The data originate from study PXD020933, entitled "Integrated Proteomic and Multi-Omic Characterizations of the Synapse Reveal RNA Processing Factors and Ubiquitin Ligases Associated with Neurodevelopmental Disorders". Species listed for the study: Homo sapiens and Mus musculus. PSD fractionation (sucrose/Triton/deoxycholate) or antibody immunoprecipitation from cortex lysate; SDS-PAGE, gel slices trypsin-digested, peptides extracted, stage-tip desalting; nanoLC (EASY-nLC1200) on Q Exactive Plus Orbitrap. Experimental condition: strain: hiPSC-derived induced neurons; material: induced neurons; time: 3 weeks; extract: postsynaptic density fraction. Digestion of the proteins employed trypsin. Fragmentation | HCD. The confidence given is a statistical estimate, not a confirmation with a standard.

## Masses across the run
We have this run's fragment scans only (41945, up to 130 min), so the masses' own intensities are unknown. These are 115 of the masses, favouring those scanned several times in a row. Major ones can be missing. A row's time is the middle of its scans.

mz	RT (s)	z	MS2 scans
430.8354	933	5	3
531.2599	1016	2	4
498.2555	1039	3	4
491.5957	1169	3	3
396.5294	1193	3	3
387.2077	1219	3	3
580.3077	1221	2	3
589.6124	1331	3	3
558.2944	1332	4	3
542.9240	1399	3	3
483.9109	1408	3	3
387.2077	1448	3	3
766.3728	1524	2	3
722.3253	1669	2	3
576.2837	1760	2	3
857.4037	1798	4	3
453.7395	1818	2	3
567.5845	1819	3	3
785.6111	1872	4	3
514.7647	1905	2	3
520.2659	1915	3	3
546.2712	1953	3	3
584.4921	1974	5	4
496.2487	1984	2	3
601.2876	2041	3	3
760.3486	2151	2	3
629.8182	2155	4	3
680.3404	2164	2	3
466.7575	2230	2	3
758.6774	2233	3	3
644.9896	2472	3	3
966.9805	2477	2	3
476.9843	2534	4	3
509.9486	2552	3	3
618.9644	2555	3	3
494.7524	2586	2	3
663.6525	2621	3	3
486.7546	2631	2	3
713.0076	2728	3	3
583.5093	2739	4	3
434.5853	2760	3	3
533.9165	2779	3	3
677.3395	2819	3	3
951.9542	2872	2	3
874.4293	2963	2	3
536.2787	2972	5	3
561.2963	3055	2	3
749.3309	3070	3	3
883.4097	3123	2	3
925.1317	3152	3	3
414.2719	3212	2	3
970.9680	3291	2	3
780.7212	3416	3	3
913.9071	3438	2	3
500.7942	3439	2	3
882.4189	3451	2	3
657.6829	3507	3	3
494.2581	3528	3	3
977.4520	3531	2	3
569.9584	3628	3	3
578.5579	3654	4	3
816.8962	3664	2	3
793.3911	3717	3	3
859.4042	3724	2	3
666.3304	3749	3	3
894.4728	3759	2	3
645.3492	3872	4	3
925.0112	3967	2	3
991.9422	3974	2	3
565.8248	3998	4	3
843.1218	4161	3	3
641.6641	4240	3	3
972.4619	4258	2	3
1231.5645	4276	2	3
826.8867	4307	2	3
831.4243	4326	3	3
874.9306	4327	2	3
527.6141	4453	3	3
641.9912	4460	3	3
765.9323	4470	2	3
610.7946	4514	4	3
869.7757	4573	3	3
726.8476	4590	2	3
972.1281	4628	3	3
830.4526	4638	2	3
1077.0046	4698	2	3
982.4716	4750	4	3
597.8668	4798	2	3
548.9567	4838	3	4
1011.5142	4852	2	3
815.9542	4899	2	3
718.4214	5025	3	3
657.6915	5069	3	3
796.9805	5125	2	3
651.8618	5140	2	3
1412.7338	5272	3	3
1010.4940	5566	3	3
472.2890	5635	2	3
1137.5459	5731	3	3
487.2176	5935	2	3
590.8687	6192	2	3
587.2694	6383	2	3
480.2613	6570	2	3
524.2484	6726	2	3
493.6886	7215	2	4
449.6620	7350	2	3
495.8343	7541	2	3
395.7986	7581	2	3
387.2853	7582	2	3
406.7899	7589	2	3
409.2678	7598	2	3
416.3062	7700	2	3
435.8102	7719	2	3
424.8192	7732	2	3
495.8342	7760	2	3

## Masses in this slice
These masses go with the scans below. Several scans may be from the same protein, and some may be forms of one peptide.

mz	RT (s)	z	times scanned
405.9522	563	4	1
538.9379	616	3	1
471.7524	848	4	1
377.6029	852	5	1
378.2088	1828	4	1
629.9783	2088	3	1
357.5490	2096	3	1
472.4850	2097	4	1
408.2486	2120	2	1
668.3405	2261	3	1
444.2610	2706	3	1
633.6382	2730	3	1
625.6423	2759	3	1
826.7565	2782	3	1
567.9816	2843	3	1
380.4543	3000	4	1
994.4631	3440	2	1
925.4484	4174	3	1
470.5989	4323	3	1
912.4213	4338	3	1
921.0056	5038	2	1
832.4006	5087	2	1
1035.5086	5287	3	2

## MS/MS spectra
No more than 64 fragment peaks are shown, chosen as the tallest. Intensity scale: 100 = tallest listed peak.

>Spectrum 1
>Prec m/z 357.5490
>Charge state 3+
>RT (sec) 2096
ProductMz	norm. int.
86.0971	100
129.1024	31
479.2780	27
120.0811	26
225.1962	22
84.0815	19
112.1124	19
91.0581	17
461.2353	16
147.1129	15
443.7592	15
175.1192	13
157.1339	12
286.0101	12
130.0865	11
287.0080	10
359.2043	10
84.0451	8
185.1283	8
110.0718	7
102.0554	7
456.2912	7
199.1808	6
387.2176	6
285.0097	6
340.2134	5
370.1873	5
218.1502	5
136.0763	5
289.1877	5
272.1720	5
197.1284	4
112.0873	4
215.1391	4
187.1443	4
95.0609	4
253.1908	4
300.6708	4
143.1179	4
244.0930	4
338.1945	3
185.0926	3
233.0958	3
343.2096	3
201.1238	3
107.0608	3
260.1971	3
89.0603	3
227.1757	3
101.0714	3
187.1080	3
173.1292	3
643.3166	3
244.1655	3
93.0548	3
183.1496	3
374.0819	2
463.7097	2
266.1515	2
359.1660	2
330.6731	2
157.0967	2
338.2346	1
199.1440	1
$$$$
Annotation:
175.1192	y1 +R
266.1515	y4^2 +EAR
330.6731	y5^2 +E
387.2176	y6^2 +L
443.7592	y7^2 +L
479.2780	y8^2 +A
185.1283	b2 +IA
643.3166	y5-NH3
157.1339	a2
84.0451	immonium E-H2O
86.0971	immonium L/I
102.0554	immonium E
112.0873	immonium R-NH3
Leading candidate: IALLEEARR
Reliability: 90%
Runners-up: none found

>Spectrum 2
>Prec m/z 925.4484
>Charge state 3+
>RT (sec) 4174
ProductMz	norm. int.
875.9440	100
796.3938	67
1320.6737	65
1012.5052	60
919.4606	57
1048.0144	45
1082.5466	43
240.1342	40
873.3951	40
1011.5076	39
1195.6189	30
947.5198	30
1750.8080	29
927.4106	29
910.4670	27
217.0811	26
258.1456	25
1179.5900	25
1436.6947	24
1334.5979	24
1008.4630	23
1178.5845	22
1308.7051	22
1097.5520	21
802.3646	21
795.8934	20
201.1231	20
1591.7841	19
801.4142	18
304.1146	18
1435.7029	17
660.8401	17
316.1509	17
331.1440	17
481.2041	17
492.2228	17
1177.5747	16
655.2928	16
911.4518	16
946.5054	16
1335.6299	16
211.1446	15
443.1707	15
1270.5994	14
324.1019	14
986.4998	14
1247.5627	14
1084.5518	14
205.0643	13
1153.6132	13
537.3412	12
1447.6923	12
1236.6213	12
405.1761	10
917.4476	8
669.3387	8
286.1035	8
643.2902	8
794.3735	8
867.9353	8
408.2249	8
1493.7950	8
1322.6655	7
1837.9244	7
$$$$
Annotation:
537.3412	y4
910.4670	y8
1011.5076	y9 +T
1082.5466	y10 +A
1195.6189	y11 +L
1308.7051	y12 +L
1493.7950	y14 +GQ
875.9440	y16^2 +PC(cam)
1837.9244	y17 +S
919.4606	y17^2
1012.5052	y18^2 +W
1048.0144	y19^2 +A
1097.5520	y20^2 +V
1177.5747	y21^2 +C(cam)
258.1456	b3 +GSI
1178.5845	y11-NH3
240.1342	b3-H2O
331.1440	int. C(cam)VA
443.1707	int. PC(cam)GQ
669.3387	int. PC(cam)GQLL
1179.5900	y11-NH3 iso1
Leading candidate: GSIYC(cam)VAWSPC(cam)GQLLATGSNDKYVK
Reliability: 99%
Runners-up: none found

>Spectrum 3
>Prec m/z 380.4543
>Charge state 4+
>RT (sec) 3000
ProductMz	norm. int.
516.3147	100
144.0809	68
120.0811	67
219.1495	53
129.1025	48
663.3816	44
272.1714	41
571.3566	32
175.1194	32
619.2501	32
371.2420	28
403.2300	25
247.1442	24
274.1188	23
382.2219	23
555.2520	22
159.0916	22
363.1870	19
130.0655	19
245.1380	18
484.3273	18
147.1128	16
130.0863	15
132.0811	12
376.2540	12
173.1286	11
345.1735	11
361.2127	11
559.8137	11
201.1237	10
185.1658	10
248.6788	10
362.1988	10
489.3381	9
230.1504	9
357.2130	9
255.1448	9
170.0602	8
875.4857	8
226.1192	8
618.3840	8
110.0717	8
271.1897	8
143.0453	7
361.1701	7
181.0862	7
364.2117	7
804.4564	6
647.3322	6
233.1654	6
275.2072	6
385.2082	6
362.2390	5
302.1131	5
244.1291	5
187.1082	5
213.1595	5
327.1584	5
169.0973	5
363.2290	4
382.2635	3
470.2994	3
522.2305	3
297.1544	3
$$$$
Annotation:
147.1128	y1 +K
275.2072	y2 +K
376.2540	y3 +T
489.3381	y4 +I
618.3840	y5 +E
804.4564	y6 +W
875.4857	y7 +A
559.8137	y9^2 +DK
129.1025	y1-H2O
130.0863	y1-NH3
187.1082	a2
159.0916	immonium W
Leading candidate: VDWDKAWEITKK
Reliability: 90%
Runners-up: none found
Likely interfering peptide: LKDIVSLVPR, charge 3, m/z 380.58; its peaks: y1 175.1194, y2 272.1714, b3 357.2130, y3 371.2420, b4 470.2994, y5 571.3566

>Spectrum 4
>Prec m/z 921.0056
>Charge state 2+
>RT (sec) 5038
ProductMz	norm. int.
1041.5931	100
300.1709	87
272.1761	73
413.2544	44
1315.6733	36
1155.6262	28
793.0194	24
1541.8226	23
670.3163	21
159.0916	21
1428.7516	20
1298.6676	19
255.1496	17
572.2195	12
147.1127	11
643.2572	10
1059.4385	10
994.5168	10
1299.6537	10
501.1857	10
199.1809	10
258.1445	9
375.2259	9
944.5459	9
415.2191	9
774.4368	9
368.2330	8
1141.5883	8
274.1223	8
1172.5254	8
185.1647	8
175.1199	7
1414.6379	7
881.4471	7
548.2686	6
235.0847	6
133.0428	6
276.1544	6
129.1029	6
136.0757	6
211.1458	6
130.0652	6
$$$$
Annotation: nothing assigned
Leading candidate: unidentified

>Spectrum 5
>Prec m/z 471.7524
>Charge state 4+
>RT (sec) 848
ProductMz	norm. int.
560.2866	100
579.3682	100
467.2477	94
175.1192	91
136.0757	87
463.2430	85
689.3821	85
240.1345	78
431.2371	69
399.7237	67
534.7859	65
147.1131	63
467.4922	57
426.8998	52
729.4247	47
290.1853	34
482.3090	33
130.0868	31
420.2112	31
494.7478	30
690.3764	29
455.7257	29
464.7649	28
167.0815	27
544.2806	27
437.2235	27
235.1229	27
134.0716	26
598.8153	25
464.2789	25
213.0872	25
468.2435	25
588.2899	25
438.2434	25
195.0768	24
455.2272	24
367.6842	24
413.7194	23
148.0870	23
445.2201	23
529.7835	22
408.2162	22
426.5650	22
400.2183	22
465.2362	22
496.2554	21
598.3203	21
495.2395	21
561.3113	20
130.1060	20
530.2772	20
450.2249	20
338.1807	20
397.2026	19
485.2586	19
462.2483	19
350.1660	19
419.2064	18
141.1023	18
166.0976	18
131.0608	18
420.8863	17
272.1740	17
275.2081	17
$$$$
Annotation:
175.1192	y1 +R
431.2371	y3 +QQ
560.2866	y4 +E
529.7835	y8^2
598.3203	y9^2 +H
561.3113	b4
689.3821	b5 +Q
413.7194	b6^2 +H
534.7859	b8^2 +LE
598.8153	b9^2 +Q
485.2586	b11^3 +KE
544.2806	b4-NH3
467.2477	p-H2O^4
467.4922	p-NH3^4
136.0757	immonium Y
Leading candidate: LRYQQHLEQKEQQR
Reliability: 99%
Runners-up: none found

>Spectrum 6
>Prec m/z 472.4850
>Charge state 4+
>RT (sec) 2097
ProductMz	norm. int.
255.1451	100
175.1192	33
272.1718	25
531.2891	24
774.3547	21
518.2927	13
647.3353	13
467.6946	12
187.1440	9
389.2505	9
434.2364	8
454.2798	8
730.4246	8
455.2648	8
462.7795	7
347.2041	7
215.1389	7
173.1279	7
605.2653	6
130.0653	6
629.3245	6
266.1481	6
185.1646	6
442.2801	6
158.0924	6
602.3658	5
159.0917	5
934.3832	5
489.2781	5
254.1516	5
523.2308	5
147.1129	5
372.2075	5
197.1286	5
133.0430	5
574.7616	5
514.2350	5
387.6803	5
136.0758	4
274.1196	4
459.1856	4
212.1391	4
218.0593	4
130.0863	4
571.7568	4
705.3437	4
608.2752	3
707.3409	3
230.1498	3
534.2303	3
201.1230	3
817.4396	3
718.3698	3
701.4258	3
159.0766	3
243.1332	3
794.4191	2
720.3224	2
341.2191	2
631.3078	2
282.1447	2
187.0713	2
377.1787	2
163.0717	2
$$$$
Annotation:
175.1192	y1 +R
347.2041	y3 +TA
434.2364	y4 +S
531.2891	y5 +P
266.1481	y5^2
215.1389	b2 +LT
158.0924	y1-NH3
197.1286	b2-H2O
187.1440	a2
159.0917	immonium W
Leading candidate: LTNHAEFKDWNPSTAR
Reliability: 90%
Runners-up: none found
Likely interfering peptide: RFDDAVVQSDMK, charge 3, m/z 470.90; its peaks: y1 147.1129, b4 534.2303, b5 605.2653, y5 608.2752, y6 707.3409

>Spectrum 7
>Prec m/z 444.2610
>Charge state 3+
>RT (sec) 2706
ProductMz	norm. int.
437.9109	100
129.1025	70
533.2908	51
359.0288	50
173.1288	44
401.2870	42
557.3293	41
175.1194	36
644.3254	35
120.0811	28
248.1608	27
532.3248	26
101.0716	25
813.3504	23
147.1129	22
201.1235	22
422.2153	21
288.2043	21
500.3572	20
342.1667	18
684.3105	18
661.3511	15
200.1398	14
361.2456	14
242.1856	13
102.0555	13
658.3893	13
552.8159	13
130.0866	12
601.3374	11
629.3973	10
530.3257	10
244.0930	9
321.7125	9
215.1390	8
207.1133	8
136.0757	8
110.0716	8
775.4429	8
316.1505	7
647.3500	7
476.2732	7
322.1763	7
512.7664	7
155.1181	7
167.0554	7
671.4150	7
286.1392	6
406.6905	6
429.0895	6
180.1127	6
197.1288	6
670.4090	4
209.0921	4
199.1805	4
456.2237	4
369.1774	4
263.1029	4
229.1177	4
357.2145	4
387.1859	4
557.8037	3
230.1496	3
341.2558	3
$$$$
Annotation:
147.1129	y1 +K
248.1608	y2 +T
361.2456	y3 +L
476.2732	y4 +D
533.2908	y5 +G
661.3511	y6 +Q
242.1856	b2 +IK
341.2558	b3 +V
557.3293	b5 +TD
670.4090	b6 +L
129.1025	y1-H2O
130.0866	y1-NH3
230.1496	y2-H2O
644.3254	y6-NH3
322.1763	y6-H2O^2
286.1392	int. GDL
316.1505	int. VTD
387.1859	int. GDLT
101.0716	immonium Q
Leading candidate: IKVTDLQGDLTK
Reliability: 90%
Runners-up: none found

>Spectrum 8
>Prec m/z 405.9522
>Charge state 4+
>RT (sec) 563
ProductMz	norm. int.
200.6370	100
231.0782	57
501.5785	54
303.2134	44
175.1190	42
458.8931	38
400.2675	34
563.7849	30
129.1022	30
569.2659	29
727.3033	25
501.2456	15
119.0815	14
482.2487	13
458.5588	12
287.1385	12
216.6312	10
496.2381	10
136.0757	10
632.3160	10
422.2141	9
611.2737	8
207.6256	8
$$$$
Annotation:
175.1190	y1 +R
303.2134	y2 +K
400.2675	y3 +P
200.6370	y3^2
482.2487	y7^2
563.7849	y8^2 +Y
632.3160	y9^2 +H
611.2737	b9^2
136.0757	immonium Y
Leading candidate: TQQHYYERDPKR
Reliability: 99%
Runners-up: none found

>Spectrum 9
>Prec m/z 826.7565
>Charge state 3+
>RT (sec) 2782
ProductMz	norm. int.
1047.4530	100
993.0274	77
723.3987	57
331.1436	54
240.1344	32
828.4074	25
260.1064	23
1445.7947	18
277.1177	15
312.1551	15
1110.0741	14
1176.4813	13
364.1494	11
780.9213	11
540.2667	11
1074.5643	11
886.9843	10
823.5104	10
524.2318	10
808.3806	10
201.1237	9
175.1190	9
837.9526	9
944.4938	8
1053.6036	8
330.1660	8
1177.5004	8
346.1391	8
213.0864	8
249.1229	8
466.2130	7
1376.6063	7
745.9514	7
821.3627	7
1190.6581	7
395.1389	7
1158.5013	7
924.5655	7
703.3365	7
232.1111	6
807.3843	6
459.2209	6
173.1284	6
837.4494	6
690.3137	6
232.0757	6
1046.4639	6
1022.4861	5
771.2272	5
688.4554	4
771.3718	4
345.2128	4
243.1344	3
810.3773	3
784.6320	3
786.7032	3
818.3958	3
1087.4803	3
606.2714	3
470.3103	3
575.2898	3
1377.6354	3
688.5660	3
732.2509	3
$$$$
Annotation:
175.1190	y1 +R
470.3103	y4 +PVV
823.5104	y7 +PKQ
924.5655	y8 +T
1053.6036	y9 +E
1190.6581	y10 +H
1445.7947	y13 +PSA
723.3987	y13^2
780.9213	y14^2 +D
837.4494	y15^2 +I
886.9843	y16^2 +V
944.4938	y17^2 +D
993.0274	y18^2 +P
1074.5643	y19^2 +Y
1110.0741	y20^2 +A
260.1064	b2 +VC(cam)
331.1436	b3 +A
232.1111	a2
213.0864	int. PD
232.0757	int. C(cam)A
312.1551	int. PDV
395.1389	int. C(cam)AY
540.2667	int. PDVID
837.9526	y15^2 iso1
Leading candidate: VC(cam)AYPDVIDPSAHETPKQPVVR
Reliability: 99%
Runners-up: none found

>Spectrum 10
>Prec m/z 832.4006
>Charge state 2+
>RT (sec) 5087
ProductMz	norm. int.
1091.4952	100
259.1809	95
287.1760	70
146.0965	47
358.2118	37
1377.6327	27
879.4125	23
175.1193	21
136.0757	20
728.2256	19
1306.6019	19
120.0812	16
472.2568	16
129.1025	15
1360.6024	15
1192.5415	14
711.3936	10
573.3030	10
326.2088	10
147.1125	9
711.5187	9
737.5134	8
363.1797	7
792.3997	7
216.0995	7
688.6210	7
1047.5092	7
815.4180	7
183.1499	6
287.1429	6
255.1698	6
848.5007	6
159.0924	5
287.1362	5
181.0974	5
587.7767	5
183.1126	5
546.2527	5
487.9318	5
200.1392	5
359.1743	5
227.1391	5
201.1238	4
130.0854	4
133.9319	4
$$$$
Annotation:
175.1193	y1 +R
363.1797	y3 +GM
792.3997	y7
879.4125	y8 +S
1091.4952	y10 +PD
546.2527	y10^2
1192.5415	y11 +T
1306.6019	y12 +N
1377.6327	y13 +A
287.1760	b2 +(+26)-IF
358.2118	b3 +A
472.2568	b4 +N
573.3030	b5 +T
587.7767	y11-H2O^2
1360.6024	y13-NH3
259.1809	a2
216.0995	int. NT
287.1362	int. ANT
120.0812	immonium F
Leading candidate: (+26)-IFANTPDSGC(cam)VLGMR
Reliability: 85%
Runners-up: none found

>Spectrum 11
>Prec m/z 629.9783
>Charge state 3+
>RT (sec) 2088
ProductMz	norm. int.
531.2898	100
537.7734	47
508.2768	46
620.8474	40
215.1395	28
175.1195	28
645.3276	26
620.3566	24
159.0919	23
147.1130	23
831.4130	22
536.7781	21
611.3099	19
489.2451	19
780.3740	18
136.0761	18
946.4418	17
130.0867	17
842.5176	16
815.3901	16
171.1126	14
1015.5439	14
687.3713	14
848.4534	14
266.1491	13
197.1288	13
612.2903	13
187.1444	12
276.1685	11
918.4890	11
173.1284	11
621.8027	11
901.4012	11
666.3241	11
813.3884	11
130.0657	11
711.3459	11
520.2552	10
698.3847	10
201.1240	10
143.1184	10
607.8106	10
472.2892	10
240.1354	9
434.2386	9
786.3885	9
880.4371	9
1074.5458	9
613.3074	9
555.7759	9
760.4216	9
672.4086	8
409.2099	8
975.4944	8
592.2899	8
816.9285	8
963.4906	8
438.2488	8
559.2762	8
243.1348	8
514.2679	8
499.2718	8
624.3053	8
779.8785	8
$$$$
Annotation:
175.1195	y1 +R
434.2386	y4 +STA
531.2898	y5 +P
266.1491	y5^2
645.3276	y6 +N
831.4130	y7 +W
946.4418	y8 +D
1074.5458	y9 +K
537.7734	y9^2
611.3099	y10^2 +F
711.3459	y12^2 +AE
779.8785	y13^2 +H
215.1395	b2 +LT
666.3241	b6
813.3884	b7 +F
621.8027	b10^2 +KDW
514.2679	y5-NH3
197.1288	b2-H2O
520.2552	b5-NH3
187.1444	a2
159.0919	immonium W
780.3740	y13^2 iso1
Leading candidate: LTNHAEFKDWNPSTAR with an M+1 precursor
Reliability: 99%
Runners-up: none found

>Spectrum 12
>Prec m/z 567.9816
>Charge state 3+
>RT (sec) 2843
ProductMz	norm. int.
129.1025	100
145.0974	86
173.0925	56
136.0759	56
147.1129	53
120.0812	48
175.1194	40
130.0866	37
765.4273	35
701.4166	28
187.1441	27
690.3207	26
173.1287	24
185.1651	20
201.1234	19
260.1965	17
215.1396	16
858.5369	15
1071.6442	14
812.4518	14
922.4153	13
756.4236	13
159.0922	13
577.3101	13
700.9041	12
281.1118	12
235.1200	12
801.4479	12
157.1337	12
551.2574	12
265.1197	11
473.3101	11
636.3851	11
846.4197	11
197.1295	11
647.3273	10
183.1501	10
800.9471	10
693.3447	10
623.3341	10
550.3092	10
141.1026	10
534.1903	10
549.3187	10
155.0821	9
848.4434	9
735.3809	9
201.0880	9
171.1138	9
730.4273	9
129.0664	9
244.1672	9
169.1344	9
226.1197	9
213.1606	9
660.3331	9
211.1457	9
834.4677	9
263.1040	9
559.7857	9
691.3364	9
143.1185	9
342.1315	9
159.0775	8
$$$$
Annotation:
147.1129	y1 +K
260.1965	y2 +I
187.1441	y3^2 +I
730.4273	y6 +EVE
858.5369	y7 +K
1071.6442	y9 +NV
636.3851	y11^2 +TV
700.9041	y12^2 +E
765.4273	y13^2 +E
800.9471	y14^2 +A
173.0925	b2 +TA
129.1025	y1-H2O
130.0866	y1-NH3
756.4236	y13-H2O^2
155.0821	b2-H2O
145.0974	a2
801.4479	y14^2 iso1
Leading candidate: TAEETVNVKEVEIIK
Reliability: 99%
Runners-up: none found

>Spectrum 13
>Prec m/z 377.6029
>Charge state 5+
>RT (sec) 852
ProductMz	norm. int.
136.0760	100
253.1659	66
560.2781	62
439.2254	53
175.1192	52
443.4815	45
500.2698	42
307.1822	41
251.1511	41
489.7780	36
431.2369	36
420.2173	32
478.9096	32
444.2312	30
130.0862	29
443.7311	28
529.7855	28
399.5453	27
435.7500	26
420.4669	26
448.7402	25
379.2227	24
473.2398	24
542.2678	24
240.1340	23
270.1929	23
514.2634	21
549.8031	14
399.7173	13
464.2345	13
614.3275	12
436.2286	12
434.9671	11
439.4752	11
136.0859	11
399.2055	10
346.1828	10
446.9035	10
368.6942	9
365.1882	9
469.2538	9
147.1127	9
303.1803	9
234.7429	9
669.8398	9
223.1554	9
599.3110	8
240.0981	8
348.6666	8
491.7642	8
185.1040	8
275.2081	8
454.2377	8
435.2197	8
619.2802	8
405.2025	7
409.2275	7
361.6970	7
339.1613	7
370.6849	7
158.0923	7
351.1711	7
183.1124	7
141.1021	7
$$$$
The same neutral mass as scan 5, in a different charge state and at about the same time. Shared peaks include scan 5's y1, y3, y4 and y8^2.
Annotation:
175.1192	y1 +R
303.1803	y2 +Q
431.2369	y3 +Q
560.2781	y4 +E
473.2398	y7^2 +EQK
529.7855	y8^2 +L
399.2055	y9^3 +H
270.1929	b2 +LR
399.5453	b9^3
158.0923	y1-NH3
542.2678	y4-H2O
399.7173	y6-H2O^2
464.2345	y7-H2O^2
253.1659	b2-NH3
405.2025	b6-NH3^2
514.2634	int. QKEQ
136.0760	immonium Y
Leading candidate: LRYQQHLEQKEQQR
Reliability: 99%
Runners-up: none found

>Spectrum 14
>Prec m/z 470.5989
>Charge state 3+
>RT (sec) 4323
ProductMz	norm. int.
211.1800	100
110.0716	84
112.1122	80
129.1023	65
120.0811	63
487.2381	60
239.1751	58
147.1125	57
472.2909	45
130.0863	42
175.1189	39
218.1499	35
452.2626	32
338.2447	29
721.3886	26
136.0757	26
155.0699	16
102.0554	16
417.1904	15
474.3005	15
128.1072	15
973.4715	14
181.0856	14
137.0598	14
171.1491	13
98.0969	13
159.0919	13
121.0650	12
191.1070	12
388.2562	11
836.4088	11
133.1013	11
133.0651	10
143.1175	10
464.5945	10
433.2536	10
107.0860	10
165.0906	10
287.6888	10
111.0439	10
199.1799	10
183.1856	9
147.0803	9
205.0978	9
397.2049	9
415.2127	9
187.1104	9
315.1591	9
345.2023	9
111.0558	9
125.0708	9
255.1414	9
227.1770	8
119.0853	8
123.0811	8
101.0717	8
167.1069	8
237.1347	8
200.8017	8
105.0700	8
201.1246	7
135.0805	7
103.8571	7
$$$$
Annotation:
147.1125	y1 +K
218.1499	y2 +A
388.2562	y4 +GL
721.3886	y7 +GFE
836.4088	y8 +D
973.4715	y9 +H
487.2381	y9^2
239.1751	b2 +(+26)-VL
338.2447	b3 +V
287.6888	b5^2 +VH
345.2023	b6^2 +D
129.1023	y1-H2O
130.0863	y1-NH3
201.1246	y2-NH3
98.0969	a1
211.1800	a2
464.5945	p-H2O^3
205.0978	int. GF
237.1347	int. VH
102.0554	immonium E
110.0716	immonium H
120.0811	immonium F
Leading candidate: (+26)-VLVVHDGFEGLAK
Reliability: 85%
Runners-up: none found

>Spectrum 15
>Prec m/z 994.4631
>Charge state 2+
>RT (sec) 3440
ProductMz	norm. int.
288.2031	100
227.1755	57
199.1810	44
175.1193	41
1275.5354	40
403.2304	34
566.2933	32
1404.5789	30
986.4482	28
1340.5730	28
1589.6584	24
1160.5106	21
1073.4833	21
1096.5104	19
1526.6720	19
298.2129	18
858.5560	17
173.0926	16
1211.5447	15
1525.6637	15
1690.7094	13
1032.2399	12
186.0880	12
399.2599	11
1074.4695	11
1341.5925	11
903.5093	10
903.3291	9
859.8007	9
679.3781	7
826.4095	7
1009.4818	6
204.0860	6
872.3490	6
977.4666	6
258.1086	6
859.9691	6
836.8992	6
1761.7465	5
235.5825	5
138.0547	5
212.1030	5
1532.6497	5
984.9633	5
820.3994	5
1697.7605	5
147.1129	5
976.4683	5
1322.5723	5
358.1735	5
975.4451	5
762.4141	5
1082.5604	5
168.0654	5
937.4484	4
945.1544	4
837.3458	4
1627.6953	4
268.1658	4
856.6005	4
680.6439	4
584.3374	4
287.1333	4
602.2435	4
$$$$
Annotation:
175.1193	y1 +R
288.2031	y2 +I
403.2304	y3 +D
566.2933	y4 +Y
679.3781	y5 +L
826.4095	y6 +M(ox)
986.4482	y7 +C(cam)
1073.4833	y8 +S
1160.5106	y9 +S
1275.5354	y10 +D
1404.5789	y11 +E
1532.6497	y12 +Q
1589.6584	y13 +G
1690.7094	y14 +T
1761.7465	y15 +A
227.1755	b2 +LL
298.2129	b3 +A
399.2599	b4 +T
584.3374	b6 +GQ
762.4141	y6-CH4SO
1009.4818	y8-CH4SO
1096.5104	y9-CH4SO
1211.5447	y10-CH4SO
1340.5730	y11-CH4SO
1525.6637	y13-CH4SO
837.3458	y14-NH3^2
199.1810	a2
173.0926	int. AT
186.0880	int. GQ
258.1086	int. QE
287.1333	int. TGQ
358.1735	int. ATGQ
1526.6720	y13-CH4SO iso1
Leading candidate: LLATGQEDSSC(cam)M(ox)LYDIR
Reliability: 99%
Runners-up: none found

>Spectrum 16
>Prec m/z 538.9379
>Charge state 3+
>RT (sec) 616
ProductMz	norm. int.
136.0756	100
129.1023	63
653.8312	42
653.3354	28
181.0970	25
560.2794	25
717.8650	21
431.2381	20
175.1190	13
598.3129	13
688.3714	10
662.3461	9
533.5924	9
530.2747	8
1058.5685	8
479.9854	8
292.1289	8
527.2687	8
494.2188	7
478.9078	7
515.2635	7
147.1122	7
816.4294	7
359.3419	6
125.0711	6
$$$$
Compared with scan 13, the neutral mass is about 269.19 Da lighter. Recurring here: that scan's y1, y3 and y4.
Annotation:
175.1190	y1 +R
431.2381	y3 +QQ
560.2794	y4 +E
688.3714	y5 +K
816.4294	y6 +Q
1058.5685	y8 +LE
598.3129	y9^2 +H
662.3461	y10^2 +Q
292.1289	b2 +YQ
653.3354	y10-H2O^2
653.8312	y10-NH3^2
717.8650	y11-NH3^2
136.0756	immonium Y
Leading candidate: YQQHLEQKEQQR
Reliability: 99%
Runners-up: none found

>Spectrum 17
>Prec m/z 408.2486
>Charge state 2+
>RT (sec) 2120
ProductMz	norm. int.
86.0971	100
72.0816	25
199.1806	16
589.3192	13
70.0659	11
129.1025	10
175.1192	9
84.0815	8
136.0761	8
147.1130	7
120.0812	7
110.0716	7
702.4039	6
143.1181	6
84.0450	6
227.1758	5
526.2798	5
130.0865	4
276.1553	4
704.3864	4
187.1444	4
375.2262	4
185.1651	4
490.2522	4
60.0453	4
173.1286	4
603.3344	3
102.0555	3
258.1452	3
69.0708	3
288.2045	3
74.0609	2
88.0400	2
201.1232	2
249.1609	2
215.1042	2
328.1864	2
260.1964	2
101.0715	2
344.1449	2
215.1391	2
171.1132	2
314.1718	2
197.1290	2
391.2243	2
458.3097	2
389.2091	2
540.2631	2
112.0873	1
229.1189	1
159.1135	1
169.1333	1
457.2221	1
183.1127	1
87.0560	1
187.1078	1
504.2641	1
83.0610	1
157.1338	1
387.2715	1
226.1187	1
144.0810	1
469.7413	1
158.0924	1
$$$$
Annotation:
147.1130	y1 +K
276.1553	y2 +E
375.2262	y3 +V
490.2522	y4 +D
589.3192	y5 +V
702.4039	y6 +L
227.1758	b2 +IL
129.1025	y1-H2O
130.0865	y1-NH3
258.1452	y2-H2O
199.1806	a2
187.1078	int. VD-CO
201.1232	int. VE-CO
215.1042	int. VD
229.1189	int. VE
314.1718	int. VDV
328.1864	int. LVD
344.1449	int. DVE
72.0816	immonium V
84.0450	immonium E-H2O
84.0815	immonium K-NH3
86.0971	immonium L/I
88.0400	immonium D
102.0555	immonium E
Leading candidate: ILVDVEK
Reliability: 99%
Runners-up: none found

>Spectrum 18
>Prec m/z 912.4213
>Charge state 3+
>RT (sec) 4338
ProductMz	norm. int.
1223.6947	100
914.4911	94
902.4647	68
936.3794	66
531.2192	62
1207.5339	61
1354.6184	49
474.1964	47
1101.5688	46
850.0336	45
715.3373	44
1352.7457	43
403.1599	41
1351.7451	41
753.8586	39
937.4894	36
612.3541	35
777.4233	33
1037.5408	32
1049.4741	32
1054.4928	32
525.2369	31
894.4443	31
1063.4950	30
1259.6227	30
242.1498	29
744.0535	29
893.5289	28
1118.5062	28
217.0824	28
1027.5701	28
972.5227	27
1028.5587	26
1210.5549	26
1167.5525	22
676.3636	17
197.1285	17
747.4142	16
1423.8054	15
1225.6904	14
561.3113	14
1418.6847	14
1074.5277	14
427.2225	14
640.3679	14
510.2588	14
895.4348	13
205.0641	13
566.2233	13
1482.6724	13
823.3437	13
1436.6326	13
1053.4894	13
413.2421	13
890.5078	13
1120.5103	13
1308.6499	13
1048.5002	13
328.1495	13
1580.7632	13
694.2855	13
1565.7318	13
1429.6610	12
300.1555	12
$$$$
Annotation:
566.2233	y5
694.2855	y6 +Q
936.3794	y8 +NQ
1049.4741	y9 +L
525.2369	y9^2
1120.5103	y10 +A
1207.5339	y11 +S
300.1555	b3 +LGE
413.2421	b4 +L
640.3679	b6 +NI
1429.6610	b14
403.1599	y7-NH3^2
510.2588	b5-NH3
Leading candidate: LGELNIGM(ox)DGLGNEVSALNQQC(cam)N(deam)GSK
Reliability: 85%
Runners-up: none found

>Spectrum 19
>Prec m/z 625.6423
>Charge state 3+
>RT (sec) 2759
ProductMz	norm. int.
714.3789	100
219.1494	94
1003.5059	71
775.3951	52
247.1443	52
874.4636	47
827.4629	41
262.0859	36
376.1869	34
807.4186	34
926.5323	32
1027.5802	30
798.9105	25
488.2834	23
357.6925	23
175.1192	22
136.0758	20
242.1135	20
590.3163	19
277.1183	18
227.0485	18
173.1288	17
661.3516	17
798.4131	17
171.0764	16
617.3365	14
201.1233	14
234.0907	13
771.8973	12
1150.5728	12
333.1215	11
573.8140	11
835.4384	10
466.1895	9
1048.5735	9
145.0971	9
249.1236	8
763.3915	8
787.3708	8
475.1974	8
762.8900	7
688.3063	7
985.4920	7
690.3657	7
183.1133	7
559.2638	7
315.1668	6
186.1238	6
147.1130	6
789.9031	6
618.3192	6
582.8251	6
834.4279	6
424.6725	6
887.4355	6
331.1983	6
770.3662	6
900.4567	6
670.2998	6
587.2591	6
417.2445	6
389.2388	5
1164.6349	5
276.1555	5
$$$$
Annotation:
175.1192	y1 +R
417.2445	y3 +LE
488.2834	y4 +A
714.3789	y6 +PE
357.6925	y6^2
827.4629	y7 +L
926.5323	y8 +V
1027.5802	y9 +T
1164.6349	y10 +H
582.8251	y10^2
690.3657	y12^2 +TN
771.8973	y13^2 +Y
807.4186	y14^2 +A
887.4355	y15^2 +C(cam)
262.0859	b2 +TC(cam)
333.1215	b3 +A
424.6725	b7^2
475.1974	b8^2 +T
573.8140	y10-H2O^2
762.8900	y13-H2O^2
763.3915	y13-NH3^2
798.4131	y14-H2O^2
798.9105	y14-NH3^2
466.1895	b8-H2O^2
234.0907	a2
173.1288	int. TV-CO
183.1133	int. TV-H2O
201.1233	int. TV
136.0758	immonium Y
Leading candidate: TC(cam)AYTNHTVLPEALER
Reliability: 99%
Runners-up: none found

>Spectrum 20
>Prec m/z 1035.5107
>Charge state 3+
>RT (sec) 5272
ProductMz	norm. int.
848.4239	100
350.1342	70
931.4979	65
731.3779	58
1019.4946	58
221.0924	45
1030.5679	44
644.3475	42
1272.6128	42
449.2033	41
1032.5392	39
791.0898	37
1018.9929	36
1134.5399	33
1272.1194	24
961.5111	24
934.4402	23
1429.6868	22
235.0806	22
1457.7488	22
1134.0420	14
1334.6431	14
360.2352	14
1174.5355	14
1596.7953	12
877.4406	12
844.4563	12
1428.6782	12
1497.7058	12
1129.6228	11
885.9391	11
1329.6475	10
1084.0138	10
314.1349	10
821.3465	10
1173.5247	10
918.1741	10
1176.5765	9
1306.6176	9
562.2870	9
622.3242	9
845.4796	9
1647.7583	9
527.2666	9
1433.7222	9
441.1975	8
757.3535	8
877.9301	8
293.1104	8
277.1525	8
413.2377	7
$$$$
Annotation:
644.3475	y6
731.3779	y7 +S
844.4563	y8 +L
931.4979	y9 +S
1030.5679	y10 +V
1129.6228	y11 +V
1457.7488	y14 +PAC(cam)
885.9391	y17^2 +PDT
821.3465	b8
934.4402	b9 +L
1176.5765	b11 +LE
1334.6431	b13 +GT
1647.7583	b16 +PDT
1272.6128	y12-NH3
877.4406	y17-NH3^2
314.1349	int. TPD
413.2377	int. LLEG
527.2666	int. PAC(cam)VV
Leading candidate: MGVEAVM(diox)ALLEGTPDTPAC(cam)VVSLSGNQAVR
Reliability: 35%
Runners-up: none found

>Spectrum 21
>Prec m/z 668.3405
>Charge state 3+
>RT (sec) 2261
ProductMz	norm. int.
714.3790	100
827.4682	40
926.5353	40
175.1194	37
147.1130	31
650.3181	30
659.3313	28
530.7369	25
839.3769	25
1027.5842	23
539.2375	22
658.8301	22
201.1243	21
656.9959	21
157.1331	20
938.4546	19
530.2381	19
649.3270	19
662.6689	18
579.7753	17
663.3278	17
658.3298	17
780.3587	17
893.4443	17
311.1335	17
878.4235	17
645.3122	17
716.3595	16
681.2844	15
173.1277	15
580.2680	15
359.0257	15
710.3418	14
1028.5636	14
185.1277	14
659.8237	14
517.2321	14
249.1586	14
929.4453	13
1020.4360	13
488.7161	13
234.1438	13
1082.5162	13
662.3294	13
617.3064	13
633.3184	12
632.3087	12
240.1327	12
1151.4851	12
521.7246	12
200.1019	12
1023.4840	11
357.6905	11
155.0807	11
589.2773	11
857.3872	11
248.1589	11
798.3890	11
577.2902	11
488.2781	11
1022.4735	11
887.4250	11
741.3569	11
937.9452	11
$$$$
Against scan 19, the neutral mass is about 128.09 Da heavier. Recurring here: that scan's y1, y4, y6, y6^2, y7, y8, y9 and y15^2. Shifted by that mass, divided by the ion's charge: scan 19's b7^2 to 488.7161 (b8^2 here), b8^2 to 539.2375 (b9^2 here).
Annotation:
175.1194	y1 +R
488.2781	y4 +ALE
714.3790	y6 +PE
357.6905	y6^2
827.4682	y7 +L
926.5353	y8 +V
1027.5842	y9 +T
887.4250	y15^2
937.9452	y16^2 +T
839.3769	b7
488.7161	b8^2 +H
539.2375	b9^2 +T
645.3122	b11^2 +VL
878.4235	y15-H2O^2
929.4453	y16-NH3^2
530.2381	b9-H2O^2
530.7369	b9-NH3^2
579.7753	b10-H2O^2
580.2680	b10-NH3^2
662.3294	p-H2O^3
662.6689	p-NH3^3
157.1331	int. AL-CO
173.1277	int. TV-CO
185.1277	int. AL
201.1243	int. TV
938.4546	y16^2 iso1
Leading candidate: KTC(cam)AYTNHTVLPEALER
Reliability: 99%
Runners-up: none found

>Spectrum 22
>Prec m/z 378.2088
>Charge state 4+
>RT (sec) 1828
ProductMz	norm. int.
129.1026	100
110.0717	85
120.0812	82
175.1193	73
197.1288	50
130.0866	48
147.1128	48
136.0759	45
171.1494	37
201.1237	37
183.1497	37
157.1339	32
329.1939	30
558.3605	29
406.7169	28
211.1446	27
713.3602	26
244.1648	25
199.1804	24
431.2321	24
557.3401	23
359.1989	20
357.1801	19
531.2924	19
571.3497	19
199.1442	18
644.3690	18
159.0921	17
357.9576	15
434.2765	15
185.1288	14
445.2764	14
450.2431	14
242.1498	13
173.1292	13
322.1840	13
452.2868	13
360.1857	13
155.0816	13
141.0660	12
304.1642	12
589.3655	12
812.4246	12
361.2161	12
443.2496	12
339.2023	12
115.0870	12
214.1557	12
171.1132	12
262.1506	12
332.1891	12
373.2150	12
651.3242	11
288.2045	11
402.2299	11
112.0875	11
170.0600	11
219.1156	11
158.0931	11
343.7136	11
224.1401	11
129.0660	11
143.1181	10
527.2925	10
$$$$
Annotation:
147.1128	y1 +K
527.2925	y4 +HKD
713.3602	y6 +GE
357.1801	y6^2
812.4246	y7 +V
406.7169	y7^2
242.1498	b2 +QL
339.2023	b3 +P
452.2868	b4 +I
129.1026	y1-H2O
130.0866	y1-NH3
224.1401	b2-H2O
434.2765	b4-H2O
214.1557	a2
110.0717	immonium H
Leading candidate: QLPIM(ox)VVGEHKDK
Reliability: 50%
Runners-up: QLPLM(ox)VVGEHKDK, 50%
The I/L forms fit the peaks equally well.

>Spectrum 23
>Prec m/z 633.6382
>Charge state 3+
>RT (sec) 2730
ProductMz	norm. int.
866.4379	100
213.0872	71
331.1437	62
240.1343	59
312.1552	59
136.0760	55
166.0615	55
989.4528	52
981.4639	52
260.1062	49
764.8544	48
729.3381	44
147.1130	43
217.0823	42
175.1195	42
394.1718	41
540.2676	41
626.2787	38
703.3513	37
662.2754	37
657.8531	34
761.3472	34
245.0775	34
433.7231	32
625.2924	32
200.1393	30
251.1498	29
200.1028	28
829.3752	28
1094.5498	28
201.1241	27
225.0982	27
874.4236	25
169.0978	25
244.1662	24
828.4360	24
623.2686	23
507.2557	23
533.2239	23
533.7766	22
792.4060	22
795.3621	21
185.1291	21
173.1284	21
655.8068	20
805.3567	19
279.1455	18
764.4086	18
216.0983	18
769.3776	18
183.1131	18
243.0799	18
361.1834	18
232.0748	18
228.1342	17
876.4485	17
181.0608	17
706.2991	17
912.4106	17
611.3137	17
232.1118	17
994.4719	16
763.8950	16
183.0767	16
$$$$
Compared with scan 9, the neutral mass is about 579.35 Da lighter. The peaks in common include that scan's b2 and b3. Moved by the same mass, divided by the ion's charge: that scan's y10 to 611.3137 (y5 here), y13 to 866.4379 (y8 here), y13^2 to 433.7231 (y8^2 here), y18^2 to 703.3513 (y13^2 here).
Annotation:
147.1130	y1 +K
244.1662	y2 +P
611.3137	y5 +HET
769.3776	y7 +SA
866.4379	y8 +P
433.7231	y8^2
981.4639	y9 +D
1094.5498	y10 +I
703.3513	y13^2 +PDV
260.1062	b2 +VC(cam)
331.1437	b3 +A
805.3567	b7
232.1118	a2
312.1552	int. PDV
540.2676	int. PDVID
136.0760	immonium Y
Leading candidate: VC(cam)AYPDVIDPSAHETPK
Reliability: 99%
Runners-up: none found

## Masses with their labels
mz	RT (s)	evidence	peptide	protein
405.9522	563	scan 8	TQQHYYERDPKR	PYGB
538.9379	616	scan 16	YQQHLEQKEQQR	WDR47
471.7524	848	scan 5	LRYQQHLEQKEQQR	WDR47
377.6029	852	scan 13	LRYQQHLEQKEQQR	WDR47
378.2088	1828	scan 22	QLPIM(ox)VVGEHKDK (I or L uncertain)	WDR47
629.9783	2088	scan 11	LTNHAEFKDWNPSTAR with an M+1 precursor	WDR47
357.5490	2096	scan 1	IALLEEARR	EZR
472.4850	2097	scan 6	LTNHAEFKDWNPSTAR	WDR47
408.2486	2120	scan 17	ILVDVEK	PYGB
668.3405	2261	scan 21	KTC(cam)AYTNHTVLPEALER	PYGB (or a close relative)
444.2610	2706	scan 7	IKVTDLQGDLTK	WDR47
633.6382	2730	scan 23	VC(cam)AYPDVIDPSAHETPK	WDR47
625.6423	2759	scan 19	TC(cam)AYTNHTVLPEALER	PYGB (or a close relative)
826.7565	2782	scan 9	VC(cam)AYPDVIDPSAHETPKQPVVR	WDR47
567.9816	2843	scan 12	TAEETVNVKEVEIIK	WDR47
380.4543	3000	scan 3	VDWDKAWEITKK	PYGB
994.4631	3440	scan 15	LLATGQEDSSC(cam)M(ox)LYDIR	WDR47
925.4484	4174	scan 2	GSIYC(cam)VAWSPC(cam)GQLLATGSNDKYVK	WDR47
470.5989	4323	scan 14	(+26)-VLVVHDGFEGLAK	PFKM
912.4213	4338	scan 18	LGELNIGM(ox)DGLGNEVSALNQQC(cam)N(deam)GSK	WDR47
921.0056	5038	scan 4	unknown	-
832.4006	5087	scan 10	(+26)-IFANTPDSGC(cam)VLGMR	PFKM
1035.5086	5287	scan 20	MGVEAVM(diox)ALLEGTPDTPAC(cam)VVSLSGNQAVR (only a guess)	PFKM, if the peptide is right

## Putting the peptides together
- Scans 2, 5, 6, 7, 9, 11, 12, 13, 15, 16, 18, 22 and 23: 11 peptides of WD repeat-containing protein 47 (WDR47, O94967). These scans cover residues 2-16, 146-161, 434-447, 483-508, 632-653, 662-686, 814-830 and 866-890 of its 919 residues.
- Scans 3, 8, 17, 19 and 21: 5 peptides of Glycogen phosphorylase, brain form (PYGB, P11216). These scans cover residues 71-82 and 353-387 of its 843 residues. 2 of the peptides could also come from a close relative.
- Scans 10 and 14: 2 peptides of ATP-dependent 6-phosphofructokinase, muscle type (PFKM, P08237). These scans cover residues 433-445 and 700-714 of its 780 residues. Scan 20 may belong here too.